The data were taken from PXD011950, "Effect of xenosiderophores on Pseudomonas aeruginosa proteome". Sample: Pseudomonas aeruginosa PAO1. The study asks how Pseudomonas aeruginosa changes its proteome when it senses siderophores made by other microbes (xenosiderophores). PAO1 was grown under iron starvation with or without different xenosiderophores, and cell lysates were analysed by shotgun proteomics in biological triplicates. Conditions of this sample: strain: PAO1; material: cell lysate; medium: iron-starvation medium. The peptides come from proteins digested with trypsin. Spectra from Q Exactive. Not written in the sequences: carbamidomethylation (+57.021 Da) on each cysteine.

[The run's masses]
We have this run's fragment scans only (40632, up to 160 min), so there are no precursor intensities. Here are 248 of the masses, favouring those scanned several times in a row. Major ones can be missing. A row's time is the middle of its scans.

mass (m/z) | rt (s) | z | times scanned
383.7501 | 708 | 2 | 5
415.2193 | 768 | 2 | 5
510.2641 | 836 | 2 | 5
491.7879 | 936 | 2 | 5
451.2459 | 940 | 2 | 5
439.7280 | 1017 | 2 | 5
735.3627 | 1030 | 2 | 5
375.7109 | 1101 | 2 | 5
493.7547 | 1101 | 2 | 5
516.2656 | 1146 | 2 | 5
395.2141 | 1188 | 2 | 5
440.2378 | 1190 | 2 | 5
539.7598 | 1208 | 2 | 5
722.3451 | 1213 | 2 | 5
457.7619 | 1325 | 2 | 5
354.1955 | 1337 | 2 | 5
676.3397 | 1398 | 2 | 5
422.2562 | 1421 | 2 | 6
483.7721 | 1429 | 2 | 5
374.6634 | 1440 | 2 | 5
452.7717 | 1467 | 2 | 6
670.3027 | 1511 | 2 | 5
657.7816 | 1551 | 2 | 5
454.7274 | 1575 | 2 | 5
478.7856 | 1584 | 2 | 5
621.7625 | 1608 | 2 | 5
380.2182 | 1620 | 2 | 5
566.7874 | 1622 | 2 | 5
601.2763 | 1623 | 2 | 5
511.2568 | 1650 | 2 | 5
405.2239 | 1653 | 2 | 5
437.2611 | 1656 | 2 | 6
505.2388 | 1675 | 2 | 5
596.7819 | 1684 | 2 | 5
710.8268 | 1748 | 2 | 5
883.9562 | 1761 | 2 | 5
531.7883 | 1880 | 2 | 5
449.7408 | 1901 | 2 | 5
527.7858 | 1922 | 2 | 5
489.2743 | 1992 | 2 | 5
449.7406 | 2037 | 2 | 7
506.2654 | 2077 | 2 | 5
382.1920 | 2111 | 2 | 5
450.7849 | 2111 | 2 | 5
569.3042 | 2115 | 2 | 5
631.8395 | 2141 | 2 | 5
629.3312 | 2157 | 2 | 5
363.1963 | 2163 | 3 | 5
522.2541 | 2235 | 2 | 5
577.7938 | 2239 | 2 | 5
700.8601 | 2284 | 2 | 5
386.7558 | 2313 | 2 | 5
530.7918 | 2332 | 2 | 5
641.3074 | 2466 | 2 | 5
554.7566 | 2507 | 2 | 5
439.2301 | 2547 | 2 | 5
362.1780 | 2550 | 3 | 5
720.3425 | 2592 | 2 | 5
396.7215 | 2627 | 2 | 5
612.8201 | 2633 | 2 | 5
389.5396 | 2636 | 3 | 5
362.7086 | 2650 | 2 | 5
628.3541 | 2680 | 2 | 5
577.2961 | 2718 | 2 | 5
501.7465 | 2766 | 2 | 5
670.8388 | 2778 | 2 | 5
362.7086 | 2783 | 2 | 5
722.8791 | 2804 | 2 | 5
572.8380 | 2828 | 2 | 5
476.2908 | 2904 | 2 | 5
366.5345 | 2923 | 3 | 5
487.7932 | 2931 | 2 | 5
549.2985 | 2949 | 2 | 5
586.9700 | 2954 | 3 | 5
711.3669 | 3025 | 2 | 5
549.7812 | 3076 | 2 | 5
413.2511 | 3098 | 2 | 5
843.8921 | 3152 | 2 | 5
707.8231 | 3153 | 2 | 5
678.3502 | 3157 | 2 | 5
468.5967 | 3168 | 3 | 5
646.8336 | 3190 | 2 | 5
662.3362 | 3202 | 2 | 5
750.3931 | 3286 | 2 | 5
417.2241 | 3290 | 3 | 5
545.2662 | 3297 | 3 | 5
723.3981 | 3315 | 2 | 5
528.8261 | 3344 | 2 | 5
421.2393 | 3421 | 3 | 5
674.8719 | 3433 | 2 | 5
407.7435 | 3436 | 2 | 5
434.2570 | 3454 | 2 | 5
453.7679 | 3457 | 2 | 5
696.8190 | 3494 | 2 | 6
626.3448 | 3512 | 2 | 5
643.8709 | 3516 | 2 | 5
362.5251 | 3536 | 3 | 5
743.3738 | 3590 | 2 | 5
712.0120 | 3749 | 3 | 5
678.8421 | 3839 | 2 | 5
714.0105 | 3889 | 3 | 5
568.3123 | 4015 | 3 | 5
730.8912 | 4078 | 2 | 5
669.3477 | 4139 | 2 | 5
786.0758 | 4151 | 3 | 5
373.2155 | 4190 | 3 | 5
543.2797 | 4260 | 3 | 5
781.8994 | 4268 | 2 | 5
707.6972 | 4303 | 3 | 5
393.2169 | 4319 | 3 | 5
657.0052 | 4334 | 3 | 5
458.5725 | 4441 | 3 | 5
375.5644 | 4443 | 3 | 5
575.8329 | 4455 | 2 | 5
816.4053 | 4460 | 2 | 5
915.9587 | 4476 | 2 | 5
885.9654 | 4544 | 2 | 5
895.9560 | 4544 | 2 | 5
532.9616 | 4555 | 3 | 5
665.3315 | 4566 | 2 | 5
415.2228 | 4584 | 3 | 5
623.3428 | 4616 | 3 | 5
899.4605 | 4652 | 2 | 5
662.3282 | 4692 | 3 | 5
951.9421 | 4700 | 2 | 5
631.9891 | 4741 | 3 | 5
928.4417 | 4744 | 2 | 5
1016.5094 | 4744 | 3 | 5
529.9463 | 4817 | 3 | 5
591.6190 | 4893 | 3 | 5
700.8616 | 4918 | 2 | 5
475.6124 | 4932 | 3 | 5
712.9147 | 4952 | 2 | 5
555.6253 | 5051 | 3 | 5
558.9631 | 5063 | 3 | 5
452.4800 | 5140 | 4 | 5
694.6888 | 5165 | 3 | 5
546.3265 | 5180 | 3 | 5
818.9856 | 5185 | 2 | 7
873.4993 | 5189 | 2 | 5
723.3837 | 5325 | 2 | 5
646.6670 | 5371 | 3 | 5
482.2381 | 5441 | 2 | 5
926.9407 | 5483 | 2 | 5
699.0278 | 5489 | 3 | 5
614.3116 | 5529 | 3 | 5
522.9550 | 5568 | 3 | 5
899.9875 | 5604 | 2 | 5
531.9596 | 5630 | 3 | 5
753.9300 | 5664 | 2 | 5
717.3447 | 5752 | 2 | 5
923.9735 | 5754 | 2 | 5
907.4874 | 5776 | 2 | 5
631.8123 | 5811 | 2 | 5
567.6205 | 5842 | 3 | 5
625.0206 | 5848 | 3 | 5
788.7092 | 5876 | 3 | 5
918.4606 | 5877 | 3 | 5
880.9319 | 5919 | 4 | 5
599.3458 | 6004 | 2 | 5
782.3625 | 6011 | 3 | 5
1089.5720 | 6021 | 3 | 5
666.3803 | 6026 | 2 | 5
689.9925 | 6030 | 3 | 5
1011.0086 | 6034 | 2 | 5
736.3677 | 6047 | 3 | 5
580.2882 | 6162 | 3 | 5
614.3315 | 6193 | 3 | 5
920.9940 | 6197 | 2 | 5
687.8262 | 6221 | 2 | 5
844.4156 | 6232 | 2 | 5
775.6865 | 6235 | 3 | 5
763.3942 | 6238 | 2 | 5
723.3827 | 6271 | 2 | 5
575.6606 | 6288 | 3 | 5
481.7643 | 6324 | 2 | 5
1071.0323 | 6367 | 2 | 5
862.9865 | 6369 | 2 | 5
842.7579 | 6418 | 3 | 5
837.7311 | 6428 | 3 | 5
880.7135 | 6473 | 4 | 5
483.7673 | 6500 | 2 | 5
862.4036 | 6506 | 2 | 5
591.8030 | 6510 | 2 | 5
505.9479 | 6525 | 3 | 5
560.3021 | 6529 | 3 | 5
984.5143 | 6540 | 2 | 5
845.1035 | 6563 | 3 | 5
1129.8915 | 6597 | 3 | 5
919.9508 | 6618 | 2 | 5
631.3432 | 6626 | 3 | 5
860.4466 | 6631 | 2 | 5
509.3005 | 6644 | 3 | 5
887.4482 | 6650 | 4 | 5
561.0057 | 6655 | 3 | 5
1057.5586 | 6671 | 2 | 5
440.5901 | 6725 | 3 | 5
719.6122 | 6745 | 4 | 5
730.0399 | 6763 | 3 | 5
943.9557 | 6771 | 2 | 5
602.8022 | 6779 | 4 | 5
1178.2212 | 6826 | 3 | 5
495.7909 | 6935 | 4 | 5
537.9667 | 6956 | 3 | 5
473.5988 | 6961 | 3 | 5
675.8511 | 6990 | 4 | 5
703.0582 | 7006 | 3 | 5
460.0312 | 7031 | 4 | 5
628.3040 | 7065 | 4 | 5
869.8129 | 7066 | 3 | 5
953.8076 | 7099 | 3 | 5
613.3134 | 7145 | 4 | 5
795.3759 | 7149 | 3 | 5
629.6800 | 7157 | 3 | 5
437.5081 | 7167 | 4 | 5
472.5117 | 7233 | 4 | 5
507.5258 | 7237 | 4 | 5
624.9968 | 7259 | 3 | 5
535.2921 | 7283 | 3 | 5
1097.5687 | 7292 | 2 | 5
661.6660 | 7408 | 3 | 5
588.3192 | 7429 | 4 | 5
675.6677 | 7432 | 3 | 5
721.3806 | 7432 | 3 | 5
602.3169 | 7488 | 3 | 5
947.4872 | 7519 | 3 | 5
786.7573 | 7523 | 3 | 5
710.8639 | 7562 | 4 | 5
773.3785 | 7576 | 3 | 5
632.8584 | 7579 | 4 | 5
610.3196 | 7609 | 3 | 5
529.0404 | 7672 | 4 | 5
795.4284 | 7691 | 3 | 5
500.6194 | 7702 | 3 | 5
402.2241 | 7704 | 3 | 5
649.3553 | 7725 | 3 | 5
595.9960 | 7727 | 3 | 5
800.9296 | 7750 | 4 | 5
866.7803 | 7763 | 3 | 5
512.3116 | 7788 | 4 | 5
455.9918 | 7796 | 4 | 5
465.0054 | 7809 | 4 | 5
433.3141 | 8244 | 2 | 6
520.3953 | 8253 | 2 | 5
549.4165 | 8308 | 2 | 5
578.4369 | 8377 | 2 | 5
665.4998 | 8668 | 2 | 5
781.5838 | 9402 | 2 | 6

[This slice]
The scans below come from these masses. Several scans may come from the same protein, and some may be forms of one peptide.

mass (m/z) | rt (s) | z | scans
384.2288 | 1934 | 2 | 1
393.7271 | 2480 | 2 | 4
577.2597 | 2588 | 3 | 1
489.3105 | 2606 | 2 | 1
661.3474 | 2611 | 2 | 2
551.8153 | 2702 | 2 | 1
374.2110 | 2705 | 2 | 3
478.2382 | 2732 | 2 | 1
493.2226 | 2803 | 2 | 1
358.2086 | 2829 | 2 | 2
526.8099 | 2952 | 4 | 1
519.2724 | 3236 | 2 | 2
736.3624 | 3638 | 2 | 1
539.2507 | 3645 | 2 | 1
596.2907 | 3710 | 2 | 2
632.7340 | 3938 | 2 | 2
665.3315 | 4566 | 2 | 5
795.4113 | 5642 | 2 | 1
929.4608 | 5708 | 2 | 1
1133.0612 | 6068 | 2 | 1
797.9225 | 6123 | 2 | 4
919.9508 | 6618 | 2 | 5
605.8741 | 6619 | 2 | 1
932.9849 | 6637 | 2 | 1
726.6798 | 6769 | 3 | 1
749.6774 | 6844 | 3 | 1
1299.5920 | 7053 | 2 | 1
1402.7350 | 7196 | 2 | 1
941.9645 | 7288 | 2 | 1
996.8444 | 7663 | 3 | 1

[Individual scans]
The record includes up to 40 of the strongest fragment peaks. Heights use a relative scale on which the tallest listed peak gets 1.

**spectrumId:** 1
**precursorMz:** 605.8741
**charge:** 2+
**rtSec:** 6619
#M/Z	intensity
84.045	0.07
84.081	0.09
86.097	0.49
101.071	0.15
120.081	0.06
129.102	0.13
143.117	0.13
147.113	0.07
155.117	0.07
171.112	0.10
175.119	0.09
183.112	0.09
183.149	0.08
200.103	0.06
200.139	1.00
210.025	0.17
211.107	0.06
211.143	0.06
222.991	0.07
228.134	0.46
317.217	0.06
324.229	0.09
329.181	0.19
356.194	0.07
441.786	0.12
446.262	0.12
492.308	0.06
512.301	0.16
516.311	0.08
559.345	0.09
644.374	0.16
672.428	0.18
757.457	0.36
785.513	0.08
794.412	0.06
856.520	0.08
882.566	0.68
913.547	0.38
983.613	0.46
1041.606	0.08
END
What each peak is: {"y1": 147.113, "y3": 317.217, "y4": 446.262, "y5": 559.345, "y6": 672.428, "y7": 785.513, "y8": 882.566, "y8^2": 441.786, "y9": 983.613, "y9^2": 492.308, "b2": 228.134, "b3": 329.181, "y1-H2O": 129.102, "b2-NH3": 211.107, "a2": 200.139, "internal-PI-CO": 183.149, "internal-PI": 211.143, "internal-PIL": 324.229, "immonium E-H2O": 84.045, "immonium K-NH3": 84.081, "immonium L/I": 86.097}
Proposed peptides:
#1 NITPILIEGLK, probability 0.99
Source protein: Glutamine--fructose-6-phosphate aminotransferase [isomerizing] (glmS, Q9HT25)
Another precursor seems to contribute: VAQGVLQDLLR (2+, m/z 606.36): b2 171.112, y1 175.119, b4 356.194, y4 516.311, y5 644.374, y6 757.457, y7 856.520, y8 913.547, y9 1041.606

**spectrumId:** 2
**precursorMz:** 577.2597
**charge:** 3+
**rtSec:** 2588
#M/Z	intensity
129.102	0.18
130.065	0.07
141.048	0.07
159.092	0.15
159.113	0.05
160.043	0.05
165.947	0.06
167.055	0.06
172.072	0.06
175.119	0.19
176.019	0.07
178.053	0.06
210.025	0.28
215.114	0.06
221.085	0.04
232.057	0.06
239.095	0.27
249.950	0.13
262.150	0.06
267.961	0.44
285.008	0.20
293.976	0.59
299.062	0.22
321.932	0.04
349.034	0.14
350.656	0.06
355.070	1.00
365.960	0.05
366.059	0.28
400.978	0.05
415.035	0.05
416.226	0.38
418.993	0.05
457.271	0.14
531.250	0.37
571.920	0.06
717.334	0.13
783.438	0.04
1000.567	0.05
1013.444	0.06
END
What each peak is: {"y1": 175.119, "y4": 416.226, "y5": 531.250, "y6": 717.334, "b3": 172.072, "b13": 1013.444, "y6-NH3^2": 350.656, "immonium W": 159.092}
Proposed peptides:
#1 GGGAGQKGN[+0.9840]GGGNWDSGPR, probability 0.70
#2 GGGAGQKGNGGGN[+0.9840]WDSGPR, probability 0.10
Source protein: RcnB family protein (PA2562, Q9I0S3)

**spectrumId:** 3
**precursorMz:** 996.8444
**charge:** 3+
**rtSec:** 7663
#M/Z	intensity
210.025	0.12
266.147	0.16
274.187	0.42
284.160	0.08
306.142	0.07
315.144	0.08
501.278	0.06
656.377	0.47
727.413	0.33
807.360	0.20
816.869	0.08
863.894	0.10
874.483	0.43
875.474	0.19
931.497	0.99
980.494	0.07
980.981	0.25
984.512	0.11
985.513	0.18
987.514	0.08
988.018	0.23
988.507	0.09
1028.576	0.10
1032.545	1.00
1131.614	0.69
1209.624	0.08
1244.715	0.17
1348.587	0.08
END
What each peak is: none made
Proposed peptides: no confident match

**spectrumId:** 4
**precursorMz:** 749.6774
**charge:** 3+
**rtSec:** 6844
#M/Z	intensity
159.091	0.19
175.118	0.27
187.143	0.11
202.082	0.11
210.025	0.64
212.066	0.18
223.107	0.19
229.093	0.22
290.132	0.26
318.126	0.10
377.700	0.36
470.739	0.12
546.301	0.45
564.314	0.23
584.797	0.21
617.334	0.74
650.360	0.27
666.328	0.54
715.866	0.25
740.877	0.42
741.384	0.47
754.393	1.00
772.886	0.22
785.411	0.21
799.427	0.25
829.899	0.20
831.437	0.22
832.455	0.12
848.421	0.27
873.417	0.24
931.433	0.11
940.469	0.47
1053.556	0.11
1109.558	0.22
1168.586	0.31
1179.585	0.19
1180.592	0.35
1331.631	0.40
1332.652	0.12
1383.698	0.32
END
What each peak is: {"y1": 175.118, "y5": 546.301, "y6": 617.334, "y7": 754.393, "y7^2": 377.700, "y8": 940.469, "y8^2": 470.739, "y9": 1053.556, "y10": 1168.586, "y10^2": 584.797, "y11": 1331.631, "y11^2": 666.328, "y12^2": 715.866, "y13^2": 772.886, "y14^2": 829.899, "y15^2": 873.417, "internal-SN": 202.082, "internal-NN": 229.093, "immonium W": 159.091}
Proposed peptides:
#1 ASNNDSNNVYDLWHAAVNSR, probability 0.99
Source protein: Type IV pilus biogenesis factor PilY1 (pilY1, Q9HVM8)

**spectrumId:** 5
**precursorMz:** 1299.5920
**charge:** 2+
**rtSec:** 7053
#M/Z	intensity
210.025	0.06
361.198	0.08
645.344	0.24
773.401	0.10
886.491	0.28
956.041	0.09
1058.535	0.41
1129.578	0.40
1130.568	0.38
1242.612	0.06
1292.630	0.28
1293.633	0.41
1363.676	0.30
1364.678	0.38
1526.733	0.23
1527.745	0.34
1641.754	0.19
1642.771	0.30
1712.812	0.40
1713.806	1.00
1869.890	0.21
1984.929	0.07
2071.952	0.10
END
What each peak is: {"y2": 361.198, "y5": 645.344, "y6": 773.401, "y7": 886.491, "y9": 1058.535, "y10": 1129.578, "y11": 1292.630, "y12": 1363.676, "y13": 1526.733, "y14": 1641.754, "y15": 1712.812, "y11 isotope": 1293.633, "y12 isotope": 1364.678, "y13 isotope": 1527.745, "y14 isotope": 1642.771}
Proposed peptides:
#1 LADNNSDGVADYAYAGDLQGNLWR, probability 0.90
Source protein: Type IV pilus biogenesis factor PilY1 (pilY1, Q9HVM8)

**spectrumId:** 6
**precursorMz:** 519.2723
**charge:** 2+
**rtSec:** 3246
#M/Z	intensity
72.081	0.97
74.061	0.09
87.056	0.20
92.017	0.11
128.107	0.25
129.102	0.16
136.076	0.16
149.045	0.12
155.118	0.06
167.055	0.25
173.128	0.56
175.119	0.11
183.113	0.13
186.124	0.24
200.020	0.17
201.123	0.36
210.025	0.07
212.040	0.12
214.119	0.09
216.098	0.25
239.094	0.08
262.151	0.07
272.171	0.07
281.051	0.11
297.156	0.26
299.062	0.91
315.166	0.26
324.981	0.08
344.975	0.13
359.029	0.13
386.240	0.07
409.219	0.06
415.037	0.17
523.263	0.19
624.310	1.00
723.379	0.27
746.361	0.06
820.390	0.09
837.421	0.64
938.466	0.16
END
What each peak is: {"y1": 175.119, "y2": 262.151, "y3": 409.219, "y4": 523.263, "y5": 624.310, "y6": 723.379, "y7": 837.421, "y8": 938.466, "b2": 201.123, "b3": 315.166, "y7-NH3": 820.390, "b2-H2O": 183.113, "b3-H2O": 297.156, "a2": 173.128, "internal-NV-CO": 186.124, "internal-NV": 214.119, "internal-TN": 216.098, "immonium V": 72.081, "immonium T": 74.061, "immonium N": 87.056}
Proposed peptides:
#1 VTNVTNFSR, probability 0.99
Source protein: Succinate dehydrogenase hydrophobic membrane anchor subunit (sdhD, Q9I3D6)

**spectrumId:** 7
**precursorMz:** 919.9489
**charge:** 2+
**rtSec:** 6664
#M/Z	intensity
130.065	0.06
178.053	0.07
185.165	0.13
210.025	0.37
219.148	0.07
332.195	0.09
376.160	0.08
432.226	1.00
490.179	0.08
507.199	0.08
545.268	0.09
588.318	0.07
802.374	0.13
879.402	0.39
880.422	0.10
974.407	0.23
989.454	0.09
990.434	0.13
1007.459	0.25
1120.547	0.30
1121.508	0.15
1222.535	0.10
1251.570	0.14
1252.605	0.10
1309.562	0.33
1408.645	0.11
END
What each peak is: {"y5": 545.268, "y8": 802.374, "y10": 974.407, "y11": 1121.508, "y12": 1222.535, "y13": 1309.562, "y14": 1408.645, "b3": 332.195}
Proposed peptides:
#1 ALFVVSTFGDGEAPDSAR, probability 0.90
Source protein: Probable oxidoreductase (PA4513, Q9HVQ8)
Another precursor seems to contribute: VINNFMIQGGGFEPGMK (2+, m/z 919.95): y4 432.226, b5 588.318, y9 879.402, y10 1007.459, y11 1120.547

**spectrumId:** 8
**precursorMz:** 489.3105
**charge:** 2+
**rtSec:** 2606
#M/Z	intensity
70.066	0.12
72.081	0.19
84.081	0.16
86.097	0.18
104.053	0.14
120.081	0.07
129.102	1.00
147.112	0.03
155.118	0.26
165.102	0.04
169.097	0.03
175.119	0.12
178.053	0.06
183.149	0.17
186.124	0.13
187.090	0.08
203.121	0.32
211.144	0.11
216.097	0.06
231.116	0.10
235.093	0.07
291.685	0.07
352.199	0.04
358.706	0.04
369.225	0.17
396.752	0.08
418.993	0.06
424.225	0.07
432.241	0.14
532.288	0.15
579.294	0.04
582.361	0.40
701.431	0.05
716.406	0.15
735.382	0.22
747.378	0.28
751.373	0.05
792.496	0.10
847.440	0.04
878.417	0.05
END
What each peak is: {"y1": 147.112, "y6": 582.361, "y6^2": 291.685, "y8": 792.496, "y8^2": 396.752, "b2": 186.124, "y1-H2O": 129.102, "b2-NH3": 169.097, "immonium P": 70.066, "immonium K-NH3": 84.081, "immonium L/I": 86.097}
Proposed peptides:
#1 GKPLPPGIAK, probability 0.50
Source protein: RcnB family protein (PA2562, Q9I0S3), if the peptide is right

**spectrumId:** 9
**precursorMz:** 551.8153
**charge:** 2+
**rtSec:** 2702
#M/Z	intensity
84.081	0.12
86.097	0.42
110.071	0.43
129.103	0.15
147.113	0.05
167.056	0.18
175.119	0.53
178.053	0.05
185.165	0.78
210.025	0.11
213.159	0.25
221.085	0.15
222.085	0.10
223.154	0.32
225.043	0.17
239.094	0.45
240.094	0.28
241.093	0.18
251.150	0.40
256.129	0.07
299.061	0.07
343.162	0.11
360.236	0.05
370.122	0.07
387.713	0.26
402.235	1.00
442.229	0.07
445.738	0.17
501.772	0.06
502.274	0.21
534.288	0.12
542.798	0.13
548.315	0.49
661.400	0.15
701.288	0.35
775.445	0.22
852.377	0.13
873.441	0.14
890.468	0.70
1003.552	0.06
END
What each peak is: {"y1": 175.119, "y3": 360.236, "y5": 548.315, "y6": 661.400, "y7": 775.445, "y8": 890.468, "y8^2": 445.738, "y9": 1003.552, "b2": 213.159, "b4": 442.229, "y8-NH3": 873.441, "a2": 185.165, "internal-LDN": 343.162, "immonium K-NH3": 84.081, "immonium L/I": 86.097}
Proposed peptides:
#1 VLDNLSTGKR, probability 0.99
Source protein: Probable epimerase (PA4068, Q9HWW0)

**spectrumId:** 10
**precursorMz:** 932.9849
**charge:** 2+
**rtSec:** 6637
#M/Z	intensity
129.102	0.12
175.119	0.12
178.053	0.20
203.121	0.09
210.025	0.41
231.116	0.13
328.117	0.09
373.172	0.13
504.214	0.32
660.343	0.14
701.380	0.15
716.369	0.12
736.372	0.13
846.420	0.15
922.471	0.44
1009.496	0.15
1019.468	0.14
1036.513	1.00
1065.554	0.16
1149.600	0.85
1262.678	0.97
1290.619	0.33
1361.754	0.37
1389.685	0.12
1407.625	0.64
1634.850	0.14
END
What each peak is: {"y1": 175.119, "y6": 736.372, "y8": 922.471, "y9": 1036.513, "y10": 1149.600, "y11": 1262.678, "y12": 1361.754, "y15": 1634.850, "b2": 231.116, "b5": 504.214, "b7": 716.369, "b13-NH3": 1389.685, "a2": 203.121, "internal-VSDA": 373.172}
Proposed peptides:
#1 MVSDAVLLNSVNYNVAR, probability 0.99
Source protein: Major facilitator superfamily (MFS) profile domain-containing protein (PA3465, Q9HYE1)
Another precursor seems to contribute: SRTETDSLGTIEVPDDAYWGAQTQR (3+, m/z 932.77): y6 660.343, y7 846.420, b12 1290.619, y12 1407.625

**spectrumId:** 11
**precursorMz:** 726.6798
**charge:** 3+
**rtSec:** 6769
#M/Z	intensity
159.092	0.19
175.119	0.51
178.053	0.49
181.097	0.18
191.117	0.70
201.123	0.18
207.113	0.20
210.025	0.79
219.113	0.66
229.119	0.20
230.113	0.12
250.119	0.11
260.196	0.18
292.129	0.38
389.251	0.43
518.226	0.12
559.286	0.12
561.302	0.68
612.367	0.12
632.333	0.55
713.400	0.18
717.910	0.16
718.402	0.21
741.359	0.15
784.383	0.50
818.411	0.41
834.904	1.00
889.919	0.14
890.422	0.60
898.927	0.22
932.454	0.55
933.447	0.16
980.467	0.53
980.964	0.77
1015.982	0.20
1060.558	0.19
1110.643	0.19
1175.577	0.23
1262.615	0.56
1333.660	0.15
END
What each peak is: {"y1": 175.119, "y3": 389.251, "y5": 561.302, "y6": 632.333, "y7": 818.411, "y8": 932.454, "y9": 1060.558, "y10": 1175.577, "y11": 1262.615, "y12": 1333.660, "y14^2": 784.383, "y15^2": 834.904, "y16^2": 898.927, "y17^2": 980.467, "y18^2": 1015.982, "b2": 219.113, "y16-H2O^2": 889.919, "y16-NH3^2": 890.422, "a2": 191.117, "internal-DL-CO": 201.123, "internal-DL": 229.119, "internal-QT": 230.113, "internal-YQ": 292.129, "immonium W": 159.092, "y17^2 isotope": 980.964}
Proposed peptides:
#1 FAYQTSFASDKNWAGDLTR, probability 0.99
Source protein: Type IV pilus biogenesis factor PilY1 (pilY1, Q9HVM8)

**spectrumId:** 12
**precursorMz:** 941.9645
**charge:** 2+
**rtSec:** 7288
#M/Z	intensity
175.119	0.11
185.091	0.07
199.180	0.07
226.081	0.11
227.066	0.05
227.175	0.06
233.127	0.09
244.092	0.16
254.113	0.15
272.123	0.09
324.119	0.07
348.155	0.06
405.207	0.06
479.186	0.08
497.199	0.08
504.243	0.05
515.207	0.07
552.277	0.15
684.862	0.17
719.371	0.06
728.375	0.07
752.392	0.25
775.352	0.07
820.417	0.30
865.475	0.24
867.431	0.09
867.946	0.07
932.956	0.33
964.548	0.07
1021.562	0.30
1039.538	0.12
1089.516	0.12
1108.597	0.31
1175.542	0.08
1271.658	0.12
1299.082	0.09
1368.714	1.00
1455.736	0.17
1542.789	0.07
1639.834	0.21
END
What each peak is: {"y1": 175.119, "y3": 405.207, "y4": 552.277, "y6": 752.392, "y7": 865.475, "y8": 964.548, "y9": 1021.562, "y10": 1108.597, "y11": 1271.658, "y12": 1368.714, "y12^2": 684.862, "y13": 1455.736, "y13^2": 728.375, "y14": 1542.789, "y15": 1639.834, "y15^2": 820.417, "b2": 244.092, "b5": 515.207, "y13-H2O^2": 719.371, "b2-H2O": 226.081, "b2-NH3": 227.066, "b3-NH3": 324.119, "b5-H2O": 497.199, "prec-H2O^2": 932.956, "internal-PS": 185.091, "internal-PSS-H2O": 254.113, "internal-PSS": 272.123, "internal-SPY": 348.155, "internal-PYSGV": 504.243}
Proposed peptides:
#1 QDPSSPYSGVISIFTER, probability 0.99
Source protein: Probable epimerase (PA4068, Q9HWW0)

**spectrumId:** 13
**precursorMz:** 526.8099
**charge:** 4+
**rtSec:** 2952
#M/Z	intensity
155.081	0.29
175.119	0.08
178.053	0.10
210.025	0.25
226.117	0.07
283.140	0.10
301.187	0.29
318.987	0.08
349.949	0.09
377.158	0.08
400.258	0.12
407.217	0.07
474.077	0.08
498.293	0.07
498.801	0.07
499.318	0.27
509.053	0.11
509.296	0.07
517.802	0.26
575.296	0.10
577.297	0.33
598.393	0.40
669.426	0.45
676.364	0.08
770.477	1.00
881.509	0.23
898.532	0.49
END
What each peak is: none made
Proposed peptides: unassigned

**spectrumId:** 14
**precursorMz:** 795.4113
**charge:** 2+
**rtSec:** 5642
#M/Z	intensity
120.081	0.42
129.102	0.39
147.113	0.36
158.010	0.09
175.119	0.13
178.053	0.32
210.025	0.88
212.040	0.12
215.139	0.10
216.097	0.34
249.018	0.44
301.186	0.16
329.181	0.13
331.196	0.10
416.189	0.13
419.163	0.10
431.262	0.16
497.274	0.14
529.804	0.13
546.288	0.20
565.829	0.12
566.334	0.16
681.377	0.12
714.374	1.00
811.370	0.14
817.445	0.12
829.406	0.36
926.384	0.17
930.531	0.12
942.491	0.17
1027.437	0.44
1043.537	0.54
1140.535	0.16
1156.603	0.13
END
What each peak is: {"y1": 147.113, "y4": 431.262, "y5": 546.288, "y7": 714.374, "y8": 829.406, "y9": 942.491, "y10": 1043.537, "y1-H2O": 129.102, "b4-H2O": 416.189, "internal-TL": 215.139, "internal-NT": 216.097, "internal-NTL": 329.181, "immonium F": 120.081}
Proposed peptides:
#1 AFNTLTLDPAN[+0.9840]GQVK, probability 0.98
Source protein: Probable oxidoreductase (PA4513, Q9HVQ8)

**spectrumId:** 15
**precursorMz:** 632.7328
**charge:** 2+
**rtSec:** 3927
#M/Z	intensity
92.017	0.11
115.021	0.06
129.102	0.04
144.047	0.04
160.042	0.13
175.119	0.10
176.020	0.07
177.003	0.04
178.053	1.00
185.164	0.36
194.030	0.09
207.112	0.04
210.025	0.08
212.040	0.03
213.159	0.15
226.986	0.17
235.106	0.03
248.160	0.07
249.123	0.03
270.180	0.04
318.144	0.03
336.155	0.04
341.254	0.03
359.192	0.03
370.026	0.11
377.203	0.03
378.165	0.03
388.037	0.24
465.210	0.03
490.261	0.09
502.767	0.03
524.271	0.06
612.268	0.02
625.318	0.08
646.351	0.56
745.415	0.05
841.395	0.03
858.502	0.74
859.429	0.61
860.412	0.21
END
What each peak is: none made
Proposed peptides: unknown

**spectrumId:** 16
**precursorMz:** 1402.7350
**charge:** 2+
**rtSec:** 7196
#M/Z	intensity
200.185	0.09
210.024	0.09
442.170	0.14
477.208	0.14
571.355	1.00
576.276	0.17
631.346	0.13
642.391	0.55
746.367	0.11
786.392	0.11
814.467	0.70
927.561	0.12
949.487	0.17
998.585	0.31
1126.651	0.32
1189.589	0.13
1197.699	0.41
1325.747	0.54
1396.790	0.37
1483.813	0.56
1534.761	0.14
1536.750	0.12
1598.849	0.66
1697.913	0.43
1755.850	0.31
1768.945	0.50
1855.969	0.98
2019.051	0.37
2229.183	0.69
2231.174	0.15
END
What each peak is: {"y5": 571.355, "y6": 642.391, "y8": 814.467, "y9": 927.561, "y10": 998.585, "y11": 1126.651, "y12": 1197.699, "y14": 1325.747, "y15": 1396.790, "y16": 1483.813, "y17": 1598.849, "y18": 1697.913, "y19": 1768.945, "y20": 1855.969, "y21": 2019.051, "y23": 2229.183, "b6": 576.276, "b9": 949.487, "b16": 1536.750, "b12-NH3": 1189.589, "internal-PLYSAV": 631.346}
Proposed peptides:
#1 VSFGGQPLYSAVDSAGAAQAITAAPSLVR, probability 0.99
Source protein: Type IV pilus biogenesis factor PilY1 (pilY1, Q9HVM8)

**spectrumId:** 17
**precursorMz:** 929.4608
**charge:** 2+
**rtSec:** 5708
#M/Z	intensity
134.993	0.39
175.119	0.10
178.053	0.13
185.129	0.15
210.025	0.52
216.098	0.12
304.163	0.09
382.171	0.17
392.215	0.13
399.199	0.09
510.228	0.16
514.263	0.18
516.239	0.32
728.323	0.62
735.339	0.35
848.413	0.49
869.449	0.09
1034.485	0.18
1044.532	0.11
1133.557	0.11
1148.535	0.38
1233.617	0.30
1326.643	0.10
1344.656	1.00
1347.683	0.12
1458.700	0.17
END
What each peak is: {"y4": 392.215, "y8": 848.413, "y9": 1034.485, "y10": 1148.535, "y12": 1344.656, "y13": 1458.700, "b2": 185.129, "b5": 514.263, "y12-H2O": 1326.643, "internal-SQ": 216.098}
Proposed peptides:
#1 IASQNPVNWLNNDGSTK, probability 0.99
Source protein: Type IV pilus biogenesis factor PilY1 (pilY1, Q9HVM8)

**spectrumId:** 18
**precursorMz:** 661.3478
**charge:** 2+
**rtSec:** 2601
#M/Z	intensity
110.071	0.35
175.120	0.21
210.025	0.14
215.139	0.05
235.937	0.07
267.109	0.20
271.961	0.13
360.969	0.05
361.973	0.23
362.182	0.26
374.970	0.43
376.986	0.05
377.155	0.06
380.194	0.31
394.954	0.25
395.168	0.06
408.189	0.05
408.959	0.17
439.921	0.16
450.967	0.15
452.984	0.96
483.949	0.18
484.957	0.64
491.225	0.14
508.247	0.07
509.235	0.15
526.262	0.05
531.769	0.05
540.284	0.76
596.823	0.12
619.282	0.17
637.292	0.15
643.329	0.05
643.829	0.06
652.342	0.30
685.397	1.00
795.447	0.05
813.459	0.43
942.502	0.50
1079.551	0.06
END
What each peak is: {"y1": 175.120, "y6": 685.397, "y7": 813.459, "y8": 942.502, "y9": 1079.551, "y9^2": 540.284, "y10^2": 596.823, "b3": 380.194, "b4": 509.235, "b5": 637.292, "y7-H2O": 795.447, "y9-NH3^2": 531.769, "b3-H2O": 362.182, "b4-H2O": 491.225, "b5-H2O": 619.282, "a2": 215.139, "prec-H2O^2": 652.342, "internal-HE": 267.109, "internal-HEQ-H2O": 377.155, "internal-HEQ": 395.168, "immonium H": 110.071}
Proposed peptides:
#1 EIHEQPSVVQR, probability 0.99
Source protein: Glutamine--fructose-6-phosphate aminotransferase [isomerizing] (glmS, Q9HT25)

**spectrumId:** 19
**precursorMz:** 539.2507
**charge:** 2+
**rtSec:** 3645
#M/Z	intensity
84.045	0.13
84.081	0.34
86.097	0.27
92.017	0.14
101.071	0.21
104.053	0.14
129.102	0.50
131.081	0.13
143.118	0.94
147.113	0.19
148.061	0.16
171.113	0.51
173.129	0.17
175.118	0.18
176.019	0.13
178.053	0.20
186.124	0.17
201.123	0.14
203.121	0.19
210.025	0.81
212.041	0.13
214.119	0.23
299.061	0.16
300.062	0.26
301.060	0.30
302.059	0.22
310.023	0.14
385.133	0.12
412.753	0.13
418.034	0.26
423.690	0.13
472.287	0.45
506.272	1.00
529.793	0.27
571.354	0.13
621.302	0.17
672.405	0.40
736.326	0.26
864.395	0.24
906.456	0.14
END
What each peak is: {"y1": 175.118, "y4": 506.272, "y5": 621.302, "y6": 736.326, "y7": 864.395, "b2": 214.119, "y7-H2O^2": 423.690, "a2": 186.124, "immonium Q-NH3": 84.045, "immonium Q": 101.071}
Proposed peptides:
#1 VNQDDPFSR, probability 0.99
Source protein: Type IV pilus biogenesis factor PilY1 (pilY1, Q9HVM8)

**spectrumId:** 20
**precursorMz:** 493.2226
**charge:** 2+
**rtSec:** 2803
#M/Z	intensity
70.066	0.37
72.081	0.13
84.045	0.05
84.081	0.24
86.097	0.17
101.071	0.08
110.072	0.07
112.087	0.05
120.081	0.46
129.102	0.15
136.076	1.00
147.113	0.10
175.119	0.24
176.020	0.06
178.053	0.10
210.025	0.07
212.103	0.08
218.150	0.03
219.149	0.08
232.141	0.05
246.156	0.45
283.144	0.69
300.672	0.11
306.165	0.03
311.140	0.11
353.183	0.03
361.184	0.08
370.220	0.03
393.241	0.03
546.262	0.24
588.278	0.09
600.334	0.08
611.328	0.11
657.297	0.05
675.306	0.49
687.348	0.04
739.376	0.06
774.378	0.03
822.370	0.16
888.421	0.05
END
What each peak is: {"y1": 175.119, "y2": 246.156, "y3": 361.184, "y5": 546.262, "y6": 675.306, "y7": 822.370, "b2": 311.140, "y6-H2O": 657.297, "a2": 283.144, "immonium E-H2O": 84.045, "immonium R-NH3": 112.087, "immonium F": 120.081, "immonium Y": 136.076}
Proposed peptides:
#1 YFENADAR, probability 0.99
Source protein: Type IV pilus biogenesis factor PilY1 (pilY1, Q9HVM8)

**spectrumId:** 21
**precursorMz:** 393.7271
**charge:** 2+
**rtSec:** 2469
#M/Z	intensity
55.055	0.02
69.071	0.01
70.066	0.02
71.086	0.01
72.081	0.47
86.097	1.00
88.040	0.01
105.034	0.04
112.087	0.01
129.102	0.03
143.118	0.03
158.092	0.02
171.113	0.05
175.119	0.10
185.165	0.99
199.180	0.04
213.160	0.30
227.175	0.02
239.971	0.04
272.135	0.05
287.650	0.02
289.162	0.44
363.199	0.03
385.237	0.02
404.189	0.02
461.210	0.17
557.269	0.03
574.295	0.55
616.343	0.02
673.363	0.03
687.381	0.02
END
What each peak is: {"y1": 175.119, "y2": 289.162, "y3": 404.189, "y4": 461.210, "y5": 574.295, "y5^2": 287.650, "y6": 687.381, "b2": 213.160, "y1-NH3": 158.092, "y2-NH3": 272.135, "y5-NH3": 557.269, "a2": 185.165, "internal-LG-CO": 143.118, "internal-LG": 171.113, "internal-IL-CO": 199.180, "internal-IL": 227.175, "immonium V": 72.081, "immonium L/I": 86.097, "immonium D": 88.040, "immonium R-NH3": 112.087}
Proposed peptides:
#1 VILGDNR, probability 0.99
Source protein: RcnB family protein (PA2562, Q9I0S3)

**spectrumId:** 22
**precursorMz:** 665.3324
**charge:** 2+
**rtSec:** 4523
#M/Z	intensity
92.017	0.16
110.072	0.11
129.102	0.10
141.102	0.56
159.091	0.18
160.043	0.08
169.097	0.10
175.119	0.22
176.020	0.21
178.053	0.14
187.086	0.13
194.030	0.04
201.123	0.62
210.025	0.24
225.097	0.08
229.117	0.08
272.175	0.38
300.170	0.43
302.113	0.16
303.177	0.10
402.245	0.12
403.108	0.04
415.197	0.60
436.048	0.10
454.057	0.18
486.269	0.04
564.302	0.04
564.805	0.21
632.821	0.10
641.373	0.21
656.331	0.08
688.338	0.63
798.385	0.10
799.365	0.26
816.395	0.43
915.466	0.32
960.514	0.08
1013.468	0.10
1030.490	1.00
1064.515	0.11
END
What each peak is: {"y1": 175.119, "y2": 303.177, "y3": 402.245, "y6": 688.338, "y7": 816.395, "y8": 915.466, "y9": 1030.490, "b2": 300.170, "b3": 415.197, "y7-H2O": 798.385, "y7-NH3": 799.365, "y9-NH3": 1013.468, "a2": 272.175, "prec-H2O^2": 656.331, "internal-WD": 302.113, "immonium W": 159.091}
Proposed peptides:
#1 LWDVQGNDVQR, probability 0.99
Source protein: Glutamine--fructose-6-phosphate aminotransferase [isomerizing] (glmS, Q9HT25)

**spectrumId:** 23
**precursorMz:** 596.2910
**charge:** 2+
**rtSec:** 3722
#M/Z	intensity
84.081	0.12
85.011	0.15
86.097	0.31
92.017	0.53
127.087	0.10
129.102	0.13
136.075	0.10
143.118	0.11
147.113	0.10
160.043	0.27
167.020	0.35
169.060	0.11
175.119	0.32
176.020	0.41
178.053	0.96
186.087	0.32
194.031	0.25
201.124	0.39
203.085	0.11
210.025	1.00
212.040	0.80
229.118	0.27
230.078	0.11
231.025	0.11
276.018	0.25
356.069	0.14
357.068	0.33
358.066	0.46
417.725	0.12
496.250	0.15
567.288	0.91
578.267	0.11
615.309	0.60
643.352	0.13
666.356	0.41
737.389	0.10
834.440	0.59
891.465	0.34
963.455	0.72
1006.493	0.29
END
What each peak is: {"y1": 175.119, "y4": 496.250, "y5": 567.288, "y6": 666.356, "y7": 737.389, "y8": 834.440, "y8^2": 417.725, "y9": 891.465, "y10": 1006.493, "b2": 186.087, "b2-NH3": 169.060}
Proposed peptides:
#1 ANDGPAVASSFR, probability 0.99
Source protein: Type IV pilus biogenesis factor PilY1 (pilY1, Q9HVM8)

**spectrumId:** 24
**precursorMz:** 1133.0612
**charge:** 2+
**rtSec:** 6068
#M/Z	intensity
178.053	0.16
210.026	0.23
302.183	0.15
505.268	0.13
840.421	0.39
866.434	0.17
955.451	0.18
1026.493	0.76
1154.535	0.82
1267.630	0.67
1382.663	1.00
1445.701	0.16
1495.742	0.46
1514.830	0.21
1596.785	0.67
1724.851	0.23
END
What each peak is: {"y5": 505.268, "y8": 840.421, "y9": 955.451, "y10": 1026.493, "y11": 1154.535, "y12": 1267.630, "y13": 1382.663, "y14": 1495.742, "y15": 1596.785, "y16": 1724.851, "b8-NH3": 866.434}
Proposed peptides:
#1 GNLQQQTLDLQADSTFASTAR, probability 0.99
Source protein: Type IV pilus biogenesis factor PilY1 (pilY1, Q9HVM8)

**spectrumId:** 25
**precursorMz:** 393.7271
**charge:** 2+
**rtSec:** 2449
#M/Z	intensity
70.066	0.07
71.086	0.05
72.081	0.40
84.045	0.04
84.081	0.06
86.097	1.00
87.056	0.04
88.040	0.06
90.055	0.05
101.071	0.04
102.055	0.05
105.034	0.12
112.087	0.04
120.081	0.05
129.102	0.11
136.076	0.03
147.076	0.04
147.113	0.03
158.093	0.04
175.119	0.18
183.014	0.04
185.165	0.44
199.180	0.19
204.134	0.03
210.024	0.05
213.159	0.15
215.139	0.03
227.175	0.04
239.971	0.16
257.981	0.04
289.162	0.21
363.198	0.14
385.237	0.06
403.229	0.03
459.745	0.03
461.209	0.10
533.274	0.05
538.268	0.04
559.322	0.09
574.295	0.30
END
The same precursor as scan 21 and at about the same time. Recurring here: that scan's b2, y1, y2, y4 and y5.
What each peak is: {"y1": 175.119, "y2": 289.162, "y4": 461.209, "y5": 574.295, "b2": 213.159, "y1-NH3": 158.093, "a2": 185.165, "internal-IL-CO": 199.180, "internal-IL": 227.175, "immonium V": 72.081, "immonium L/I": 86.097, "immonium N": 87.056, "immonium D": 88.040, "immonium R-NH3": 112.087}
Proposed peptides:
#1 VILGDNR, probability 0.85
Source protein: RcnB family protein (PA2562, Q9I0S3)

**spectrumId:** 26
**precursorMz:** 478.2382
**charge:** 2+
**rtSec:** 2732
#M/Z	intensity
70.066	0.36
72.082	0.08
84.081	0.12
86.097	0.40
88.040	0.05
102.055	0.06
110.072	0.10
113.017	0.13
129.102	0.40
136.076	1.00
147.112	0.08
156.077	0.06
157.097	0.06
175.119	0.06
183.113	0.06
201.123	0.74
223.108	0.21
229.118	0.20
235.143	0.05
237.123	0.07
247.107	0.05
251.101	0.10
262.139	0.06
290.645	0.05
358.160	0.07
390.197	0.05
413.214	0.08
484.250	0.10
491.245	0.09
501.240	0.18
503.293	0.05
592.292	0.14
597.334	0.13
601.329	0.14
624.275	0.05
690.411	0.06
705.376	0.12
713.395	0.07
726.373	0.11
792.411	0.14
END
What each peak is: {"y1": 147.112, "y2": 262.139, "y3": 390.197, "y4": 491.245, "y5": 592.292, "y6": 705.376, "y7": 792.411, "b2": 251.101, "y1-H2O": 129.102, "y4-H2O^2": 237.123, "a2": 223.108, "internal-SL-H2O": 183.113, "internal-SL": 201.123, "immonium K-NH3": 84.081, "immonium L/I": 86.097, "immonium D": 88.040, "immonium Y": 136.076}
Proposed peptides:
#1 YSLTTQDK, probability 0.99
Source protein: Type IV pilus biogenesis factor PilY1 (pilY1, Q9HVM8)
Another precursor seems to contribute: DLELAHEK (2+, m/z 477.75): b2 229.118, b3 358.160, y3 413.214, y4 484.250, y5 597.334, y6 726.373

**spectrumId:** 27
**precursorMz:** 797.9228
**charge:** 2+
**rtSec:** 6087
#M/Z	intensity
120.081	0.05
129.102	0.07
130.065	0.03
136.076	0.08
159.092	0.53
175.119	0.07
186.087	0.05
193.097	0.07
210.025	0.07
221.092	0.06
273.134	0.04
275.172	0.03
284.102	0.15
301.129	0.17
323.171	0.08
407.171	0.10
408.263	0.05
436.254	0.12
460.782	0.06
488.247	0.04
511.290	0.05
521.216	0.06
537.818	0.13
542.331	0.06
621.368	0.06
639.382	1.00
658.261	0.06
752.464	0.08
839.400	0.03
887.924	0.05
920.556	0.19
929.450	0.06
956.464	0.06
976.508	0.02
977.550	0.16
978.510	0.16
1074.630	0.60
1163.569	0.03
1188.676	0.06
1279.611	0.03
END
What each peak is: {"y2": 275.172, "y5": 542.331, "y6": 639.382, "y7": 752.464, "y9": 920.556, "y9^2": 460.782, "y11": 1074.630, "y11^2": 537.818, "y12": 1188.676, "b2": 221.092, "b3": 407.171, "b4": 521.216, "b9": 956.464, "y1-H2O": 129.102, "b6-NH3": 658.261, "a2": 193.097, "internal-WN-CO": 273.134, "internal-WN": 301.129, "internal-PGPA": 323.171, "internal-PGPAL": 436.254, "immonium Y": 136.076, "immonium W": 159.092}
Proposed peptides:
#1 GYWNPGPALPPGIQK, probability 0.99
Source protein: RcnB family protein (PA2562, Q9I0S3)

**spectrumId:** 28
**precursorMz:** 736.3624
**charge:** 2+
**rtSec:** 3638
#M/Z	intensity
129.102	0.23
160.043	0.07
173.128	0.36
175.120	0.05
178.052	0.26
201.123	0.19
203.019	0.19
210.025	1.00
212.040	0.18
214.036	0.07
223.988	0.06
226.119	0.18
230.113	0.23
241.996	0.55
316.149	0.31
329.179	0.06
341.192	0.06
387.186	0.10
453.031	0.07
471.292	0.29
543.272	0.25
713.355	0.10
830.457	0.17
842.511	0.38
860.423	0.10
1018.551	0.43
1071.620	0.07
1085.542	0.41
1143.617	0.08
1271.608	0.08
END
What each peak is: {"y3": 341.192, "y7": 713.355, "y8": 860.423, "y10": 1085.542, "y10^2": 543.272, "y12": 1271.608, "b2": 201.123, "b3": 316.149, "b4": 387.186, "y1-H2O": 129.102, "a2": 173.128}
Proposed peptides:
#1 TVDAPQFGTDVHGK, probability 0.90
Source protein: Probable 2-hydroxyacid dehydrogenase (PA3896, Q9HXB7)

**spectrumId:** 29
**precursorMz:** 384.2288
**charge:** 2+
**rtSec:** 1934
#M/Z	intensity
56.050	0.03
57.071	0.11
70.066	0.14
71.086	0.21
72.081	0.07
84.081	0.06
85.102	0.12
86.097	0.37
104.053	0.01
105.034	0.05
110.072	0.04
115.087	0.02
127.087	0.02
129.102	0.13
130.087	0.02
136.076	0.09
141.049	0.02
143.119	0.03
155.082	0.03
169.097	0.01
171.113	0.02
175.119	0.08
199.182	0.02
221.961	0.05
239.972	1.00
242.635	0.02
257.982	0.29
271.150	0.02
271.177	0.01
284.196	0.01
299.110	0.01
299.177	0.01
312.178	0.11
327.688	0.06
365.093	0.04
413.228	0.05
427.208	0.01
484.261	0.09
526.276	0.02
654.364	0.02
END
What each peak is: {"y1": 175.119, "y3": 413.228, "y4": 484.261, "y4^2": 242.635, "y5^2": 299.177, "y6": 654.364, "y6^2": 327.688, "b2": 171.113, "b3": 284.196, "a2": 143.119, "immonium L/I": 86.097, "immonium H": 110.072}
Proposed peptides:
#1 LGIAHTR, probability 0.98
Source protein: Glutamine--fructose-6-phosphate aminotransferase [isomerizing] (glmS, Q9HT25)

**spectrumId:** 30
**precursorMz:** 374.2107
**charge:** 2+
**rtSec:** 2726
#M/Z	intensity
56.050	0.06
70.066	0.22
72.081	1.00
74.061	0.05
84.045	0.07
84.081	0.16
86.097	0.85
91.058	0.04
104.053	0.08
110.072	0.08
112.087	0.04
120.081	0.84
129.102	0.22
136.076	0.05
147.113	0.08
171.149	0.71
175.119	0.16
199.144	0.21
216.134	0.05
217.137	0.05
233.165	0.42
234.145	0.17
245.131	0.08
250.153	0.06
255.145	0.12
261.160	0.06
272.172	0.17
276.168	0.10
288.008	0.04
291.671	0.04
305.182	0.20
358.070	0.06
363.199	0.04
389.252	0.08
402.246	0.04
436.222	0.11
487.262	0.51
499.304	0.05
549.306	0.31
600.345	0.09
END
What each peak is: none made
Proposed peptides: not identified

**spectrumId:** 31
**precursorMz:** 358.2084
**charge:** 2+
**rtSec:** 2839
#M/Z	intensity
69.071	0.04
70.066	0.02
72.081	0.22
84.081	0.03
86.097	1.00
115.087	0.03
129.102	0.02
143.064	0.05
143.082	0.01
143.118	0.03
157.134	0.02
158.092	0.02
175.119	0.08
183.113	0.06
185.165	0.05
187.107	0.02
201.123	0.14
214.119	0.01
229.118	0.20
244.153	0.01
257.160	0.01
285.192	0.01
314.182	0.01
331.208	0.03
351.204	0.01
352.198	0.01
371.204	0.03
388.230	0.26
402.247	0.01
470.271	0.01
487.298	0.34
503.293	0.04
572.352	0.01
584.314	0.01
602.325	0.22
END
What each peak is: {"y1": 175.119, "y3": 331.208, "y4": 388.230, "y5": 487.298, "y5^2": 244.153, "y6": 602.325, "b2": 229.118, "y1-NH3": 158.092, "y2-NH3": 257.160, "y3-NH3": 314.182, "y4-NH3": 371.204, "y5-NH3": 470.271, "y6-H2O": 584.314, "a2": 201.123, "internal-VGG": 214.119, "immonium V": 72.081, "immonium L/I": 86.097}
Proposed peptides:
#1 IDVGGVR, probability 0.98
Source protein: RcnB family protein (PA2562, Q9I0S3)

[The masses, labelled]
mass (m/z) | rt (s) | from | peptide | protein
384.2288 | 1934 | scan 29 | LGIAHTR | glmS
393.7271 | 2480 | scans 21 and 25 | VILGDNR | RcnB family protein (Q9I0S3)
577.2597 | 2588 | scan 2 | GGGAGQKGN[+0.9840]GGGNWDSGPR (uncertain) | RcnB family protein (Q9I0S3)
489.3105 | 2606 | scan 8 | GKPLPPGIAK (only a guess) | RcnB family protein (Q9I0S3), if the peptide is right
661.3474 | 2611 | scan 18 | EIHEQPSVVQR | glmS
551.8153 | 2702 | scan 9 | VLDNLSTGKR | Probable epimerase (Q9HWW0)
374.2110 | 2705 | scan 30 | unknown | -
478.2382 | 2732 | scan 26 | YSLTTQDK | pilY1
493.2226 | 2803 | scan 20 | YFENADAR | pilY1
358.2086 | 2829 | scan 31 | IDVGGVR | RcnB family protein (Q9I0S3)
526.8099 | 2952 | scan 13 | unknown | -
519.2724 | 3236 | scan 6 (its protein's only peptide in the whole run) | VTNVTNFSR | sdhD (rests on one peptide)
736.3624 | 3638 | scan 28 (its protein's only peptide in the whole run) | TVDAPQFGTDVHGK | Probable 2-hydroxyacid dehydrogenase (Q9HXB7) (rests on one peptide)
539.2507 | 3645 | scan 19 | VNQDDPFSR | pilY1
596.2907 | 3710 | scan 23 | ANDGPAVASSFR | pilY1
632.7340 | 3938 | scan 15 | unknown | -
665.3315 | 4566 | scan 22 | LWDVQGNDVQR | glmS
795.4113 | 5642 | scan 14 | AFNTLTLDPAN[+0.9840]GQVK | Probable oxidoreductase (Q9HVQ8)
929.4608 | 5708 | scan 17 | IASQNPVNWLNNDGSTK | pilY1
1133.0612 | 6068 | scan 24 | GNLQQQTLDLQADSTFASTAR | pilY1
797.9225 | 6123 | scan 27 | GYWNPGPALPPGIQK | RcnB family protein (Q9I0S3)
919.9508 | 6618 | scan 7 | ALFVVSTFGDGEAPDSAR | Probable oxidoreductase (Q9HVQ8)
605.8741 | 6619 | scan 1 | NITPILIEGLK | glmS
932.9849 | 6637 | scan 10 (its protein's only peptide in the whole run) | MVSDAVLLNSVNYNVAR | Major facilitator superfamily (MFS) profile domain-containing protein (Q9HYE1) (rests on one peptide)
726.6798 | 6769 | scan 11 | FAYQTSFASDKNWAGDLTR | pilY1
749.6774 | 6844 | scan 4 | ASNNDSNNVYDLWHAAVNSR | pilY1
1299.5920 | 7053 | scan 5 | LADNNSDGVADYAYAGDLQGNLWR | pilY1
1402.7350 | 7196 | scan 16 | VSFGGQPLYSAVDSAGAAQAITAAPSLVR | pilY1
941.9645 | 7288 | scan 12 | QDPSSPYSGVISIFTER | Probable epimerase (Q9HWW0)
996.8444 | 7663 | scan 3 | unknown | -

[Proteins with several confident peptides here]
- Scans 1, 18, 22 and 29: 4 peptides of Glutamine--fructose-6-phosphate aminotransferase [isomerizing] (glmS, Q9HT25). These scans cover residues 12-22, 68-74, 223-233 and 257-267 of its 611 residues.
- Scans 2, 21, 25, 27 and 31: 4 peptides of RcnB family protein (PA2562, Q9I0S3). These scans cover residues 65-112 of its 170 residues. Scan 8 may belong here too.
- Scans 4, 5, 11, 16, 17, 19, 20, 23, 24 and 26: 10 peptides of Type IV pilus biogenesis factor PilY1 (pilY1, Q9HVM8). These scans cover residues 447-466, 517-543, 847-870, 878-927, 943-950, 981-1001 and 1005-1021 of its 1161 residues.
- Scans 7 and 14: 2 peptides of Probable oxidoreductase (PA4513, Q9HVQ8). These scans cover residues 296-310 and 439-456 of its 850 residues.
- Scans 9 and 12: 2 peptides of Probable epimerase (PA4068, Q9HWW0). These scans cover residues 32-41 and 181-197 of its 309 residues.